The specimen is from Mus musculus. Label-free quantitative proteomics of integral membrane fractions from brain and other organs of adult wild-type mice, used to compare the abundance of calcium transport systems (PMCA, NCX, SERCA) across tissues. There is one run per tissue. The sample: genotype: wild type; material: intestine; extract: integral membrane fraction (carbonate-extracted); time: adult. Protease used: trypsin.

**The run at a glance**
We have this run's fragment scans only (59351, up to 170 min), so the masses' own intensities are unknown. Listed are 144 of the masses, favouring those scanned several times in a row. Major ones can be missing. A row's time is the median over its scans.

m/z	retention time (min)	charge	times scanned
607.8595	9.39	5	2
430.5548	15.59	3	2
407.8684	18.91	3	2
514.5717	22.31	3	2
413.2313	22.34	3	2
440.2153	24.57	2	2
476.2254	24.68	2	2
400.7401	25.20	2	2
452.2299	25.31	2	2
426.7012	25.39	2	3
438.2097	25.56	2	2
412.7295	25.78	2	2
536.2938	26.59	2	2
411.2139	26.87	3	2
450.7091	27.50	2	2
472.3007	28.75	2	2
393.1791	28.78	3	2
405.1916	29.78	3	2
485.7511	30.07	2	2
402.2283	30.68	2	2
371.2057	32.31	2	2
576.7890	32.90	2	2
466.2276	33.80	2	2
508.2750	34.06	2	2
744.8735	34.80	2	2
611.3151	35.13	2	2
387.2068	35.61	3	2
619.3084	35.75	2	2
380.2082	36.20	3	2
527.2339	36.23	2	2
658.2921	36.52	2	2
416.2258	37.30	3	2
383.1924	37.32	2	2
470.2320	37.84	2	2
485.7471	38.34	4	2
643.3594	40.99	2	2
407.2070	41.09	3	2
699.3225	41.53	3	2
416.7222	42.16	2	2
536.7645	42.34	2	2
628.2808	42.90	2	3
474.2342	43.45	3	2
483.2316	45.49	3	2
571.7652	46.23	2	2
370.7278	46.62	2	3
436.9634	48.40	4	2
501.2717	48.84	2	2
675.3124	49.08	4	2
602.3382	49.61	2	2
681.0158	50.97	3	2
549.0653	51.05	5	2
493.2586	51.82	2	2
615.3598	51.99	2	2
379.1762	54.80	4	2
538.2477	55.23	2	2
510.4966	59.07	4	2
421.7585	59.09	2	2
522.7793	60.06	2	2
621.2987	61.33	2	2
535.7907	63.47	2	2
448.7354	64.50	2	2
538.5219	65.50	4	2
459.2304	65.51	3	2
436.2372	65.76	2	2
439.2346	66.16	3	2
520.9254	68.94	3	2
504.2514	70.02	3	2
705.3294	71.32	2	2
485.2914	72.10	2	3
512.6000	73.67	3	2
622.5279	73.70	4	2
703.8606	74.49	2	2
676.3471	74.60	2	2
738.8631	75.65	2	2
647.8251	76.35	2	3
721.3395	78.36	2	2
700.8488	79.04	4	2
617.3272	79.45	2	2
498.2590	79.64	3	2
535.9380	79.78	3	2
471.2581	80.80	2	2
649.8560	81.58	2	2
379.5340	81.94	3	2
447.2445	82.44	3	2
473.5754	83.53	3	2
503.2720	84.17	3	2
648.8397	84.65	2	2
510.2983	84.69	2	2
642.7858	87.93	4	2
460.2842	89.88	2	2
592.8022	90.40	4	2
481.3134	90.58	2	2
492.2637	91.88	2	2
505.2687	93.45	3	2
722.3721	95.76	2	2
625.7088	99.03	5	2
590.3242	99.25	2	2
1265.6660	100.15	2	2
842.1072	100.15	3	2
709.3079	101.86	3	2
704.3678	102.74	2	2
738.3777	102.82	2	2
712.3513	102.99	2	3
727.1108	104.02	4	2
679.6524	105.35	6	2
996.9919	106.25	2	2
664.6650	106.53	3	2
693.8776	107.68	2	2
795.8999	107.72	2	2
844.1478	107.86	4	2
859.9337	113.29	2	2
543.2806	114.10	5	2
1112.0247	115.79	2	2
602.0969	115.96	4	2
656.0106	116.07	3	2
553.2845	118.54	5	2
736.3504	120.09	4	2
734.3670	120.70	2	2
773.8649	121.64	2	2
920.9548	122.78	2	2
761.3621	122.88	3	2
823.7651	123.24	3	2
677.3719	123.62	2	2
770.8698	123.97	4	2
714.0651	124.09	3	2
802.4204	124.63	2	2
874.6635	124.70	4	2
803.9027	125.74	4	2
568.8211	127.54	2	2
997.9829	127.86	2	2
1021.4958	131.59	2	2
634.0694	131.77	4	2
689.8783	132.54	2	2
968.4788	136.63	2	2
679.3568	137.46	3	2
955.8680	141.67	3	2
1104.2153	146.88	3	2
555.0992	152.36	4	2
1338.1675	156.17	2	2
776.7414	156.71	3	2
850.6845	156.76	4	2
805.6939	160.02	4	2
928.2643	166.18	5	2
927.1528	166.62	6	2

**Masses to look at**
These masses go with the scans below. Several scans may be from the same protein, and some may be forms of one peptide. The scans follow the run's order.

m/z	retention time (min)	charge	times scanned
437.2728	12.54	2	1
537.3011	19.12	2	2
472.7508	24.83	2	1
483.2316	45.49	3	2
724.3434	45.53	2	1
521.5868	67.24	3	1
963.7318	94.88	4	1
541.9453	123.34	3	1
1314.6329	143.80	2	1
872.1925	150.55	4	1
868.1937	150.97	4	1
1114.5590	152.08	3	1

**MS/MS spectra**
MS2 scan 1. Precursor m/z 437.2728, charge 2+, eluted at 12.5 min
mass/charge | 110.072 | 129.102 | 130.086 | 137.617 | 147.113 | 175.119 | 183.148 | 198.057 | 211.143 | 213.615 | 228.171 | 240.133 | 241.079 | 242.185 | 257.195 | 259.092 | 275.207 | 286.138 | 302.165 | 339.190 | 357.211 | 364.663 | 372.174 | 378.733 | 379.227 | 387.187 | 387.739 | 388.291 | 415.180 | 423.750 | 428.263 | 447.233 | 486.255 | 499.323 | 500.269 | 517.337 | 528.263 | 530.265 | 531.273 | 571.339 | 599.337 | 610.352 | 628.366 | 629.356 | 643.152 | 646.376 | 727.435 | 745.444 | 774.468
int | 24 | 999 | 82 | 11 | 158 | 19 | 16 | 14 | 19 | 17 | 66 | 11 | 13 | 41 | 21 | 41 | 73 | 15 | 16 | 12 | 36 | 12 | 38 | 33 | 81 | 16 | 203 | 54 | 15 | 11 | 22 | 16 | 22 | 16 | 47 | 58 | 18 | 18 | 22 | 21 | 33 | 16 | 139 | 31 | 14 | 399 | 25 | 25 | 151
First choice: VKEEIKK
Match confidence: 99%
Annotation:
147.113 y(1)
275.207 y(2)
388.291 y(3)
517.337 y(4)
646.376 y(5)
774.468 y(6)
387.739 y(6)++
228.171 b(2)
357.211 b(3)
486.255 b(4)
599.337 b(5)
727.435 b(6)
129.102 y(1)-H2O
130.086 y(1)-NH3
257.195 y(2)-H2O
499.323 y(4)-H2O
628.366 y(5)-H2O
378.733 y(6)-H2O++
379.227 y(6)-NH3++
211.143 b(2)-NH3
242.185 IK internal
259.092 EE internal
372.174 EEI internal
387.187 KEE internal
500.269 KEEI internal

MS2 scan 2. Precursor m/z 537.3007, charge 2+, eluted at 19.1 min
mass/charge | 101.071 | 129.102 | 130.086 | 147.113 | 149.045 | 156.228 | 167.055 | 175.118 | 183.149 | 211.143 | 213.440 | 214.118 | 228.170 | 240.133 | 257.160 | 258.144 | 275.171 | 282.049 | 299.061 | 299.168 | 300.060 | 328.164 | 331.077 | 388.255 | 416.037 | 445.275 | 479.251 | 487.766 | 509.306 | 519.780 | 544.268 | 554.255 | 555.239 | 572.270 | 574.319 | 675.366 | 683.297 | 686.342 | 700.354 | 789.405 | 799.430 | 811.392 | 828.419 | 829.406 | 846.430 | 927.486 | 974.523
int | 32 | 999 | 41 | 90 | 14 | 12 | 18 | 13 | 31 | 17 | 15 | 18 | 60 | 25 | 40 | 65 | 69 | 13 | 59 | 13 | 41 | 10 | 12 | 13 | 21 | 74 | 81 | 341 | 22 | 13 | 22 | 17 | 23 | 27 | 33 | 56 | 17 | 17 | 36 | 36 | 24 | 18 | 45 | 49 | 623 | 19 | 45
First choice: VKGNTEGLQK
Match confidence: 99%
Annotation:
147.113 y(1)
275.171 y(2)
388.255 y(3)
445.275 y(4)
574.319 y(5)
675.366 y(6)
789.405 y(7)
846.430 y(8)
974.523 y(9)
487.766 y(9)++
228.170 b(2)
686.342 b(7)
799.430 b(8)
927.486 b(9)
129.102 y(1)-H2O
130.086 y(1)-NH3
257.160 y(2)-H2O
258.144 y(2)-NH3
828.419 y(8)-H2O
829.406 y(8)-NH3
479.251 y(9)-NH3++
211.143 b(2)-NH3
101.071 Q immonium

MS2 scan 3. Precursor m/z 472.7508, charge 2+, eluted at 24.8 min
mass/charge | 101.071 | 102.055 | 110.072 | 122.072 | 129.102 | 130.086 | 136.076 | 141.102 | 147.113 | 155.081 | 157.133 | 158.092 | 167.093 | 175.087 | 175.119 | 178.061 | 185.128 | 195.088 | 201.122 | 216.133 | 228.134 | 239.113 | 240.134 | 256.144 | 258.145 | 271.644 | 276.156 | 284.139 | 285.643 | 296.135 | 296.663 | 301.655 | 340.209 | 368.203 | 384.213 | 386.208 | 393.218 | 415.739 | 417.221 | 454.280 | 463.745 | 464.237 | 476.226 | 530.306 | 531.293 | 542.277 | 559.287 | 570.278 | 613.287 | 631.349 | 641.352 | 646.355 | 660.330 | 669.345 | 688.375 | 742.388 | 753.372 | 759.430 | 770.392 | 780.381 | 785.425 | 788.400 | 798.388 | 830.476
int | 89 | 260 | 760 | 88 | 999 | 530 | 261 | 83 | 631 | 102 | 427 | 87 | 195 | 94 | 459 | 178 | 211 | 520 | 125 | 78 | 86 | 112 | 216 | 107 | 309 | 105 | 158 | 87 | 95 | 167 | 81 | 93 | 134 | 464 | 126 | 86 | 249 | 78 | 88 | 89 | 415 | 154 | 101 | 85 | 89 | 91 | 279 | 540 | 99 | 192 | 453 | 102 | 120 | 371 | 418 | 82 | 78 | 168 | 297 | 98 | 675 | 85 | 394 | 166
First choice: RPGGW(ox)VEK
Match confidence: 60%
Other candidates: RP(ox)GGWVEK, 30%
Annotation (best match):
147.113 y(1)
276.156 y(2)
788.400 y(7)
368.203 b(4)
570.278 b(5)
285.643 b(5)++
669.345 b(6)
798.388 b(7)
129.102 y(1)-H2O
130.086 y(1)-NH3
258.145 y(2)-H2O
559.287 y(4)-H2O
780.381 b(7)-H2O
340.209 a(4)
641.352 a(6)
770.392 a(7)
463.745 precursor-H2O++
464.237 precursor-NH3++
102.055 E immonium

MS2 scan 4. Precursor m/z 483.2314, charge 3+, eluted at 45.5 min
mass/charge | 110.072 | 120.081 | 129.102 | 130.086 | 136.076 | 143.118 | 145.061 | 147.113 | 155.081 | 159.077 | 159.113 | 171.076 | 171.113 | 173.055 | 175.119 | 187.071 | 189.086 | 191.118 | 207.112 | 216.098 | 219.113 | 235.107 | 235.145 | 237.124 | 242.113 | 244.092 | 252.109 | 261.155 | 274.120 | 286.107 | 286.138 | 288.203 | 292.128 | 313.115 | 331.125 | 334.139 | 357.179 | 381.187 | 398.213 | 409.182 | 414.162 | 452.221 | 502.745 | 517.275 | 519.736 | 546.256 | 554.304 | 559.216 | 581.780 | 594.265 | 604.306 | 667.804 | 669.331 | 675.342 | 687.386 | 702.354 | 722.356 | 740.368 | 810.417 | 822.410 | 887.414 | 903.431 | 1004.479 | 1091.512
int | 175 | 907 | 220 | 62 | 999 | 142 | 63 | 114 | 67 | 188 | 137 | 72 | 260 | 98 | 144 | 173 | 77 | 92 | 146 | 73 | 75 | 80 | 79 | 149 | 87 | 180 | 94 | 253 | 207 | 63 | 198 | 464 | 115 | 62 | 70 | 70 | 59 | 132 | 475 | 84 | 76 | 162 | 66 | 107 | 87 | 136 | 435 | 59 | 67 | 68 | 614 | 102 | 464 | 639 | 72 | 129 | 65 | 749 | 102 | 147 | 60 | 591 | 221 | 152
First choice: LGDASTYADGVHNK
Match confidence: 99%
Annotation:
147.113 y(1)
261.155 y(2)
398.213 y(3)
554.304 y(5)
669.331 y(6)
740.368 y(7)
903.431 y(8)
452.221 y(8)++
1004.479 y(9)
502.745 y(9)++
1091.512 y(10)
546.256 y(10)++
581.780 y(11)++
667.804 y(13)++
171.113 b(2)
286.138 b(3)
357.179 b(4)
594.265 b(12)++
129.102 y(1)-H2O
130.086 y(1)-NH3
381.187 y(3)-NH3
722.356 y(7)-H2O
143.118 a(2)
159.077 AS internal
171.076 ST-H2O internal
173.055 GD internal
187.071 DA internal
189.086 ST internal
207.112 YA-CO internal
235.107 YA internal
244.092 GDA internal
252.109 HN internal
331.125 GDAS internal
409.182 DGVH internal
110.072 H immonium
136.076 Y immonium
Likely interfering peptide: GSFASNDIR, 2+, precursor 483.73. Ions: b(2) 145.061, y(1) 175.119, y(2) 288.203, b(3) 292.128, y(4) 517.275, y(5) 604.306, y(6) 675.342, y(7) 822.410

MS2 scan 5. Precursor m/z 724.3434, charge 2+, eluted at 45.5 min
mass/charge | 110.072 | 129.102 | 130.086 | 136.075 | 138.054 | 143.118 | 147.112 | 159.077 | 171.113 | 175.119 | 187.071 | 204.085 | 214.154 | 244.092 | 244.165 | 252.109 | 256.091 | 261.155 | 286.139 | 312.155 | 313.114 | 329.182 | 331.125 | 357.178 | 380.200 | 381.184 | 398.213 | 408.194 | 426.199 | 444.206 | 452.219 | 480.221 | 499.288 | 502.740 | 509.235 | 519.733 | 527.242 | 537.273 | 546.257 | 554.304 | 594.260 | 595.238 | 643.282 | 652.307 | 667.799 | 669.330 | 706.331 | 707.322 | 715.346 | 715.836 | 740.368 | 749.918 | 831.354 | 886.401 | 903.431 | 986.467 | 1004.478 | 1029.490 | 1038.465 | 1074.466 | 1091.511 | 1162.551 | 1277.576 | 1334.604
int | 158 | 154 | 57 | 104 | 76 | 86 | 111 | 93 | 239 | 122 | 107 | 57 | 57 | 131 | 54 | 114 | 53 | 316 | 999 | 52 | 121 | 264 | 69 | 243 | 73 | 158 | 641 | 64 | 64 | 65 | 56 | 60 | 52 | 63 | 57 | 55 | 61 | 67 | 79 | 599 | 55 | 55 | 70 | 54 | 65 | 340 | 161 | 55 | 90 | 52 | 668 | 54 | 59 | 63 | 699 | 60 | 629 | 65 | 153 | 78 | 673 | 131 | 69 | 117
The same neutral mass as scan 4, in a different charge state and at about the same time. The peaks in common include scan 4's y(7), y(8), y(8)++, y(9), y(9)++, y(10), y(10)++ and y(13)++.
First choice: LGDASTYADGVHNK
Match confidence: 99%
Annotation:
147.112 y(1)
261.155 y(2)
398.213 y(3)
554.304 y(5)
669.330 y(6)
740.368 y(7)
903.431 y(8)
452.219 y(8)++
1004.478 y(9)
502.740 y(9)++
1091.511 y(10)
546.257 y(10)++
1162.551 y(11)
1277.576 y(12)
1334.604 y(13)
667.799 y(13)++
171.113 b(2)
286.139 b(3)
357.178 b(4)
444.206 b(5)
129.102 y(1)-H2O
130.086 y(1)-NH3
381.184 y(3)-NH3
537.273 y(5)-NH3
652.307 y(6)-NH3
886.401 y(8)-NH3
986.467 y(9)-H2O
426.199 b(5)-H2O
527.242 b(6)-H2O
143.118 a(2)
329.182 a(4)
715.836 precursor-NH3++
159.077 AS internal
187.071 DA internal
244.092 GDA internal
252.109 HN internal
331.125 GDAS internal
110.072 H immonium
136.075 Y immonium

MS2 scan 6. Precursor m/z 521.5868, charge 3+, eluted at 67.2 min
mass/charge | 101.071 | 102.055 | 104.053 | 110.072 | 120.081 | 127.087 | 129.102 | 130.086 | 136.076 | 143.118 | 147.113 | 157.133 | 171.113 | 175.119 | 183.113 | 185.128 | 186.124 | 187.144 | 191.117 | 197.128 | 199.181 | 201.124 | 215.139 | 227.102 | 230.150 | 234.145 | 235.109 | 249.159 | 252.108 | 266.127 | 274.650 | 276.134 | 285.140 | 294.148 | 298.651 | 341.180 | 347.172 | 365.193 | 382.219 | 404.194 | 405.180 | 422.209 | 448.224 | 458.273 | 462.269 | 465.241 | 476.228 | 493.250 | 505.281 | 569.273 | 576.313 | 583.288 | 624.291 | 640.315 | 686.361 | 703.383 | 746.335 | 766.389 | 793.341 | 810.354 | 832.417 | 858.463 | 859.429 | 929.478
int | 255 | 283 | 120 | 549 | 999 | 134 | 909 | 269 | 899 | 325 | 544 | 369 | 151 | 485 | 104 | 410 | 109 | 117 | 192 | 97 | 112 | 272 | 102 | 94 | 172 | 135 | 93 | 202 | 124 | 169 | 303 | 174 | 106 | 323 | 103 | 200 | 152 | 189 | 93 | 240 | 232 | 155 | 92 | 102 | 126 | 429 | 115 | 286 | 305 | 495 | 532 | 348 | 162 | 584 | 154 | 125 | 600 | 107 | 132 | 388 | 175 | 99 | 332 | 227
First choice: LNHQMEGLAFQM(ox)K
Match confidence: 99%
Annotation:
147.113 y(1)
294.148 y(2)
422.209 y(3)
569.273 y(4)
285.140 y(4)++
640.315 y(5)
365.193 b(3)
493.250 b(4)
624.291 b(5)
810.354 b(7)
129.102 y(1)-H2O
130.086 y(1)-NH3
230.150 y(2)-CH4SO
404.194 y(3)-H2O
405.180 y(3)-NH3
576.313 y(5)-CH4SO
476.228 b(4)-NH3
347.172 AFQ internal
101.071 Q immonium
102.055 E immonium
104.053 M immonium
110.072 H immonium
120.081 F immonium

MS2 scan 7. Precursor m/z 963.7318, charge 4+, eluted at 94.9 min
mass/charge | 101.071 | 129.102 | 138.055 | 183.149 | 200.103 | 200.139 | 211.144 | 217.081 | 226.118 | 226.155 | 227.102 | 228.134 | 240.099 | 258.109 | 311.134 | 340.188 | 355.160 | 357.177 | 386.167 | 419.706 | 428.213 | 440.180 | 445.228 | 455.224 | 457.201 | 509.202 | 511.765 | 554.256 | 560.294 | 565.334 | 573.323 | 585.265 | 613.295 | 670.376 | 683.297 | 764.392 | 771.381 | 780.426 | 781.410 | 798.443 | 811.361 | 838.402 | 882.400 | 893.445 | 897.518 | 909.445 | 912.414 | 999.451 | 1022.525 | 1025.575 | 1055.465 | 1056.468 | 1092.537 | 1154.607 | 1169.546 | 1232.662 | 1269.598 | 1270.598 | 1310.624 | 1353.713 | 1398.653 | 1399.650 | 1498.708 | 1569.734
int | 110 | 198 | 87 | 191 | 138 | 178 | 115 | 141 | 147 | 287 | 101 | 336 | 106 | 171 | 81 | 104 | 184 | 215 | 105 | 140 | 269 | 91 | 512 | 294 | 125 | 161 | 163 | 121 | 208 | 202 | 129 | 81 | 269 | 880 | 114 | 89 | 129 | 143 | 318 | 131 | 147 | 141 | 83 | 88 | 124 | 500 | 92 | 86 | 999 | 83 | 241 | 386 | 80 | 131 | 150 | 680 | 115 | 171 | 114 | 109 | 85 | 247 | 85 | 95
First choice: KGSPDQPQALPLPEQAQEQAQEQAQEQVQPKPLES
Match confidence: 90%
Annotation:
445.228 y(4)
573.323 y(5)
670.376 y(6)
798.443 y(7)
1025.575 y(9)
1154.607 y(10)
1353.713 y(12)
1310.624 y(23)++
613.295 b(6)
838.402 b(8)
419.706 b(8)++
909.445 b(9)
455.224 b(9)++
1022.525 b(10)
511.765 b(10)++
560.294 b(11)++
1232.662 b(12)
893.445 b(17)++
217.081 y(2)-H2O
780.426 y(7)-H2O
781.410 y(7)-NH3
183.149 LP-CO internal
200.103 QA internal
200.139 QV-CO internal
211.144 LP internal
226.118 QP internal
226.155 PK internal
227.102 PE internal
228.134 QV internal
240.099 EQ-H2O internal
258.109 EQ internal
340.188 LPE internal
355.160 PEQ internal
357.177 EQV internal
386.167 QEQ internal
457.201 EQAQ internal
554.256 PEQAQ internal
565.334 PKPLE internal
683.297 PEQAQE internal
101.071 Q immonium

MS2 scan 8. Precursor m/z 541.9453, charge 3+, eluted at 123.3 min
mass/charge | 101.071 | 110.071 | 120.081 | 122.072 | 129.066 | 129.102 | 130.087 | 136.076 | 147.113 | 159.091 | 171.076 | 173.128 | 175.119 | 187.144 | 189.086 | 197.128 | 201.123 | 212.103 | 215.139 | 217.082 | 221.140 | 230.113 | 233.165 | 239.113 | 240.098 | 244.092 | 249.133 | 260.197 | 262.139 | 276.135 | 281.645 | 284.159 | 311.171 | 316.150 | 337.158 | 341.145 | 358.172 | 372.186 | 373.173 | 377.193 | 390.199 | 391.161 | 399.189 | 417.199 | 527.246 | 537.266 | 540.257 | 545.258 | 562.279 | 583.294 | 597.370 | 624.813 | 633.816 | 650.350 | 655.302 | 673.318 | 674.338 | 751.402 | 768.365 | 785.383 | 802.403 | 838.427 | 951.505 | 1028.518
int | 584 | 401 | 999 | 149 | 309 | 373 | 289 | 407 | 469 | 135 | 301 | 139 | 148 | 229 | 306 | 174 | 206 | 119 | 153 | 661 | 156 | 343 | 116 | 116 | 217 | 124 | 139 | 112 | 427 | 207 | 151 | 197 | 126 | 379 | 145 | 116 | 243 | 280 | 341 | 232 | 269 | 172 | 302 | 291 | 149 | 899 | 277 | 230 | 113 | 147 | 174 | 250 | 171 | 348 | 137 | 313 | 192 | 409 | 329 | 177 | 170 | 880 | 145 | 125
First choice: TDVTQQLSTLFQDK
Match confidence: 99%
Annotation:
147.113 y(1)
262.139 y(2)
390.199 y(3)
537.266 y(4)
650.350 y(5)
751.402 y(6)
838.427 y(7)
951.505 y(8)
217.082 b(2)
316.150 b(3)
417.199 b(4)
545.258 b(5)
673.318 b(6)
129.102 y(1)-H2O
130.087 y(1)-NH3
372.186 y(3)-H2O
373.173 y(3)-NH3
399.189 b(4)-H2O
527.246 b(5)-H2O
655.302 b(6)-H2O
189.086 a(2)
173.128 VT-CO internal
187.144 TL-CO internal
197.128 TL-H2O internal
201.123 VT internal
212.103 TQ-H2O internal
215.139 TL internal
230.113 TQ internal
244.092 QD internal
276.135 FQ internal
358.172 TQQ internal
391.161 FQD internal
101.071 Q immonium
120.081 F immonium

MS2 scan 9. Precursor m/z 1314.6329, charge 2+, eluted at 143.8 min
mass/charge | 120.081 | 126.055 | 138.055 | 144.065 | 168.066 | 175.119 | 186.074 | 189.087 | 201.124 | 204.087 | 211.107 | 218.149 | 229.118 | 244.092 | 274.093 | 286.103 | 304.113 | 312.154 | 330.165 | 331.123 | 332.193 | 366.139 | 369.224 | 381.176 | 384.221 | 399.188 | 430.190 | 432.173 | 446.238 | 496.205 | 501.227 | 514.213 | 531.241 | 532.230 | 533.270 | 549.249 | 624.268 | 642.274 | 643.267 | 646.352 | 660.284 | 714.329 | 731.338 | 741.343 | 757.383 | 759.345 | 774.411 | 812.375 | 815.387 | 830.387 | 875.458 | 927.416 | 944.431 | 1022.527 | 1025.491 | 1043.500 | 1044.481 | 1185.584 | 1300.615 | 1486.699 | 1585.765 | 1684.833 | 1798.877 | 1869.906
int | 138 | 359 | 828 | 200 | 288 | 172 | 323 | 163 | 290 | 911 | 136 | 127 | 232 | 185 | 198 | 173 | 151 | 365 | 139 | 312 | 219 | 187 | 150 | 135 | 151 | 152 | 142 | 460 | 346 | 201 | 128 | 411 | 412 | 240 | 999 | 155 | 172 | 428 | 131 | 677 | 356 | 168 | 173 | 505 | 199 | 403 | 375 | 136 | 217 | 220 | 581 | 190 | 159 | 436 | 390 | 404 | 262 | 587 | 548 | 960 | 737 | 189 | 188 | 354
First choice: EVTSDQVANVVWDYFTQLSNNAK
Match confidence: 99%
Annotation:
218.149 y(2)
332.193 y(3)
446.238 y(4)
533.270 y(5)
646.352 y(6)
774.411 y(7)
875.458 y(8)
1022.527 y(9)
1185.584 y(10)
1300.615 y(11)
1486.699 y(12)
1585.765 y(13)
1684.833 y(14)
1798.877 y(15)
1869.906 y(16)
229.118 b(2)
330.165 b(3)
532.230 b(5)
660.284 b(6)
759.345 b(7)
830.387 b(8)
944.431 b(9)
1043.500 b(10)
757.383 y(7)-NH3
211.107 b(2)-H2O
312.154 b(3)-H2O
399.188 b(4)-H2O
514.213 b(5)-H2O
642.274 b(6)-H2O
741.343 b(7)-H2O
812.375 b(8)-H2O
1025.491 b(10)-H2O
201.124 a(2)
189.087 TS internal
244.092 DQ internal
286.103 TSD-H2O internal
304.113 TSD internal
331.123 SDQ internal
384.221 VANV internal
430.190 SDQV internal
432.173 TSDQ internal
120.081 F immonium

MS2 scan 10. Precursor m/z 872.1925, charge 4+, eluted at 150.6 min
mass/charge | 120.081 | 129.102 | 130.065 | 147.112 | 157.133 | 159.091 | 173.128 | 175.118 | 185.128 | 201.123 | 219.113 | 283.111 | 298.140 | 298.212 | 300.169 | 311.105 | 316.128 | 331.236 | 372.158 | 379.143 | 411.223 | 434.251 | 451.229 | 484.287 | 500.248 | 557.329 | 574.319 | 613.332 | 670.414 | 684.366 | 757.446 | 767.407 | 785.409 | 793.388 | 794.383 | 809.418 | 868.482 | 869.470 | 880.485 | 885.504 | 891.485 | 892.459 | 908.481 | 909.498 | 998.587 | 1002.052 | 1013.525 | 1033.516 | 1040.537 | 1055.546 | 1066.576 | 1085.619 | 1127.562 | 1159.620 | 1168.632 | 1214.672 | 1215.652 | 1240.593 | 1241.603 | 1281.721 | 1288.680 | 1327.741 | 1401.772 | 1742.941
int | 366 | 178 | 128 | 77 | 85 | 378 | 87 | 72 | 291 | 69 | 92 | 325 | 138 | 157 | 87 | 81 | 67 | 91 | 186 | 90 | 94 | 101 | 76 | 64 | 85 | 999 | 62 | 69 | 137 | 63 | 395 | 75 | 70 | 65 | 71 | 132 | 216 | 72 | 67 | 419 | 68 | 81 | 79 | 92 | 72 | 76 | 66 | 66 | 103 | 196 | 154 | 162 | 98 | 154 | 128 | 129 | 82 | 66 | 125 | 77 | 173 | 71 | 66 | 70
First choice: M(ox)YPLKPTWWFC(cam)AFPYSLLIFVYDEVRK
Match confidence: 90%
Annotation:
147.112 y(1)
809.418 y(6)
908.481 y(7)
1055.546 y(8)
1168.632 y(9)
1281.721 y(10)
311.105 b(2)
1033.516 b(8)
129.102 y(1)-H2O
283.111 a(2)
379.143 FC(cam)A internal
500.248 DEVR internal
574.319 PYSLL internal
120.081 F immonium
159.091 W immonium
Likely interfering peptide: LAIWEATLDKFIESIQSIPEALK, 3+, precursor 872.48. Ions: b(2) 185.128, b(3) 298.212, y(3) 331.236, b(4) 484.287, y(5) 557.329, b(5) 613.332, y(6) 670.414, b(6) 684.366, y(7) 757.446, y(8) 885.504, y(9) 998.587, b(9) 1013.525, y(10) 1085.619, y(12) 1327.741, b(12) 1401.772

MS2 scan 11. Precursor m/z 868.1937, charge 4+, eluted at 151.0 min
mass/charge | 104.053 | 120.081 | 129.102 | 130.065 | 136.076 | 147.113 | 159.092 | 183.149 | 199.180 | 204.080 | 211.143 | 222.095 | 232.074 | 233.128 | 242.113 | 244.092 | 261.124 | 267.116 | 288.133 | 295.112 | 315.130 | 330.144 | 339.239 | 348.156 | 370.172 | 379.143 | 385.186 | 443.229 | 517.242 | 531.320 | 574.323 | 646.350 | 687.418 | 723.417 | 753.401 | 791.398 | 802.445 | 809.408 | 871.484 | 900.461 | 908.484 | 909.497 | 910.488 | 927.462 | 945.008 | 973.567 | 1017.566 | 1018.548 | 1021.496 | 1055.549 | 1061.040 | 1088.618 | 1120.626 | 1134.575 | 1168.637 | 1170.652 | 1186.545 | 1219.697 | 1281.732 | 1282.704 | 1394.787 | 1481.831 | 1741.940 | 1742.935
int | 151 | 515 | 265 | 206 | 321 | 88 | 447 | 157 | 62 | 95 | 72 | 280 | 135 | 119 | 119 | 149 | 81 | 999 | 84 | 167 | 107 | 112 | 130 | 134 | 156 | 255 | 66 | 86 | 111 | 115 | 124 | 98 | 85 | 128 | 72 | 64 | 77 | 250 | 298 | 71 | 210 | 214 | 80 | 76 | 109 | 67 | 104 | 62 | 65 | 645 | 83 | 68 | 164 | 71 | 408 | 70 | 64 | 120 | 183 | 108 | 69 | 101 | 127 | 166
Against scan 10, the neutral mass is about 16.00 Da lighter. Recurring here: that scan's y(1), y(6), y(7), y(8), y(9) and y(10). Moved by the same mass: scan 10's b(2) to 295.112.
First choice: MYPLKPTWWFC(cam)AFPYSLLIFVYDEVRK
Match confidence: 99%
Annotation:
147.113 y(1)
531.320 y(4)
646.350 y(5)
809.408 y(6)
908.484 y(7)
1055.549 y(8)
1168.637 y(9)
1281.732 y(10)
1394.787 y(11)
1481.831 y(12)
1741.940 y(14)
871.484 y(14)++
945.008 y(15)++
295.112 b(2)
129.102 y(1)-H2O
791.398 y(6)-H2O
267.116 a(2)
183.149 PL-CO internal
204.080 C(cam)A-CO internal
211.143 PL internal
232.074 C(cam)A internal
233.128 YP-CO internal
261.124 YP internal
288.133 TW internal
330.144 PYS-H2O internal
339.239 PLK internal
348.156 PYS internal
379.143 FC(cam)A internal
385.186 PTW internal
574.323 PYSLL internal
723.417 PLKPTW internal
104.053 M immonium
120.081 F immonium
136.076 Y immonium
159.092 W immonium
1742.935 y(14) isotope

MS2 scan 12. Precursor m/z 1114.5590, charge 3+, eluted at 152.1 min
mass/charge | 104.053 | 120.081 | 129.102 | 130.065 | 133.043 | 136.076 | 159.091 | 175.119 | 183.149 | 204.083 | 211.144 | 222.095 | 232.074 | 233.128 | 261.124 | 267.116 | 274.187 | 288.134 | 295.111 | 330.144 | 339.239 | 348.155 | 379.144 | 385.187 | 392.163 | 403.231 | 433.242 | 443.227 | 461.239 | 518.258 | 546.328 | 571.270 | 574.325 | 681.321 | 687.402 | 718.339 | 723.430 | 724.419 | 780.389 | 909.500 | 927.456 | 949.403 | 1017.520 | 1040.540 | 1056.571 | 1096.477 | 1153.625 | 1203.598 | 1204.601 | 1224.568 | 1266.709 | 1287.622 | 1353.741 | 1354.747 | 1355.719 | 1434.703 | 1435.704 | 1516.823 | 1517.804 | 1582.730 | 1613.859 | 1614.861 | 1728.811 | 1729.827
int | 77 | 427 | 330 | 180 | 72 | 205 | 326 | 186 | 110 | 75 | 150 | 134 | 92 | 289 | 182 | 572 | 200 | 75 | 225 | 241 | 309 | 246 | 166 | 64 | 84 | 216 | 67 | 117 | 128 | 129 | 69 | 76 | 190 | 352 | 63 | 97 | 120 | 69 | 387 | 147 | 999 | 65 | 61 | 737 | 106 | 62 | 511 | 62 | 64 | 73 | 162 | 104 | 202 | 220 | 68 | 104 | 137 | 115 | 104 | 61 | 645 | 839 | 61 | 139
Compared with scan 11, this peptide measures about 128.09 Da lighter. Shared peaks include that scan's b(2). Shifted by that mass: scan 11's y(4) to 403.231 (y(3) here), y(5) to 518.258 (y(4) here), y(6) to 681.321 (y(5) here), y(7) to 780.389 (y(6) here), y(8) to 927.456 (y(7) here).
First choice: MYPLKPTWWFC(cam)AFPYSLLIFVYDEVR
Match confidence: 99%
Annotation:
175.119 y(1)
274.187 y(2)
403.231 y(3)
518.258 y(4)
681.321 y(5)
780.389 y(6)
927.456 y(7)
1040.540 y(8)
1153.625 y(9)
1266.709 y(10)
1353.741 y(11)
1613.859 y(13)
295.111 b(2)
392.163 b(3)
1017.520 b(8)
1203.598 b(9)
1728.811 b(13)
267.116 a(2)
183.149 PL-CO internal
211.144 PL internal
232.074 C(cam)A internal
233.128 YP-CO internal
261.124 YP internal
288.134 TW internal
330.144 PYS-H2O internal
339.239 PLK internal
348.155 PYS internal
379.144 FC(cam)A internal
385.187 PTW internal
461.239 PYSL internal
571.270 PTWW internal
574.325 PYSLL internal
718.339 PTWWF internal
104.053 M immonium
120.081 F immonium
133.043 C(cam) immonium
136.076 Y immonium
159.091 W immonium
1204.601 b(9) isotope
1354.747 y(11) isotope
1614.861 y(13) isotope

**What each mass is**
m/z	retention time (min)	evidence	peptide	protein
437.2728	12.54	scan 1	VKEEIKK	Apoa4
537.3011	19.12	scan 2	VKGNTEGLQK	Apoa4
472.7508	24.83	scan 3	RPGGW(ox)VEK (site uncertain)	Atp1a1
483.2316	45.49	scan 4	LGDASTYADGVHNK	Apoa4
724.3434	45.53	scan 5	LGDASTYADGVHNK	Apoa4
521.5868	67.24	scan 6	LNHQMEGLAFQM(ox)K	Apoa4
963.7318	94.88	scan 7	KGSPDQPQALPLPEQAQEQAQEQAQEQVQPKPLES	Apoa4
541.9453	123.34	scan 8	TDVTQQLSTLFQDK	Apoa4
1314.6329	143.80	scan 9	EVTSDQVANVVWDYFTQLSNNAK	Apoa4
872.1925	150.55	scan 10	M(ox)YPLKPTWWFC(cam)AFPYSLLIFVYDEVRK	Atp1a1
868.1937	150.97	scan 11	MYPLKPTWWFC(cam)AFPYSLLIFVYDEVRK	Atp1a1
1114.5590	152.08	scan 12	MYPLKPTWWFC(cam)AFPYSLLIFVYDEVR	Atp1a1

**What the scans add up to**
- Scans 1, 2, 4, 5, 6, 7, 8 and 9: 7 peptides of Apolipoprotein A-IV (Apoa4, P06728). These scans cover residues 21-43, 52-79, 98-104, 234-246, 278-287 and 361-395 of its 395 residues.
- Scans 3, 10, 11 and 12: 3 peptides of Sodium/potassium-transporting ATPase subunit alpha-1 (Atp1a1, Q8VDN2). These scans cover residues 980-1006 and 1012-1019 of its 1023 residues.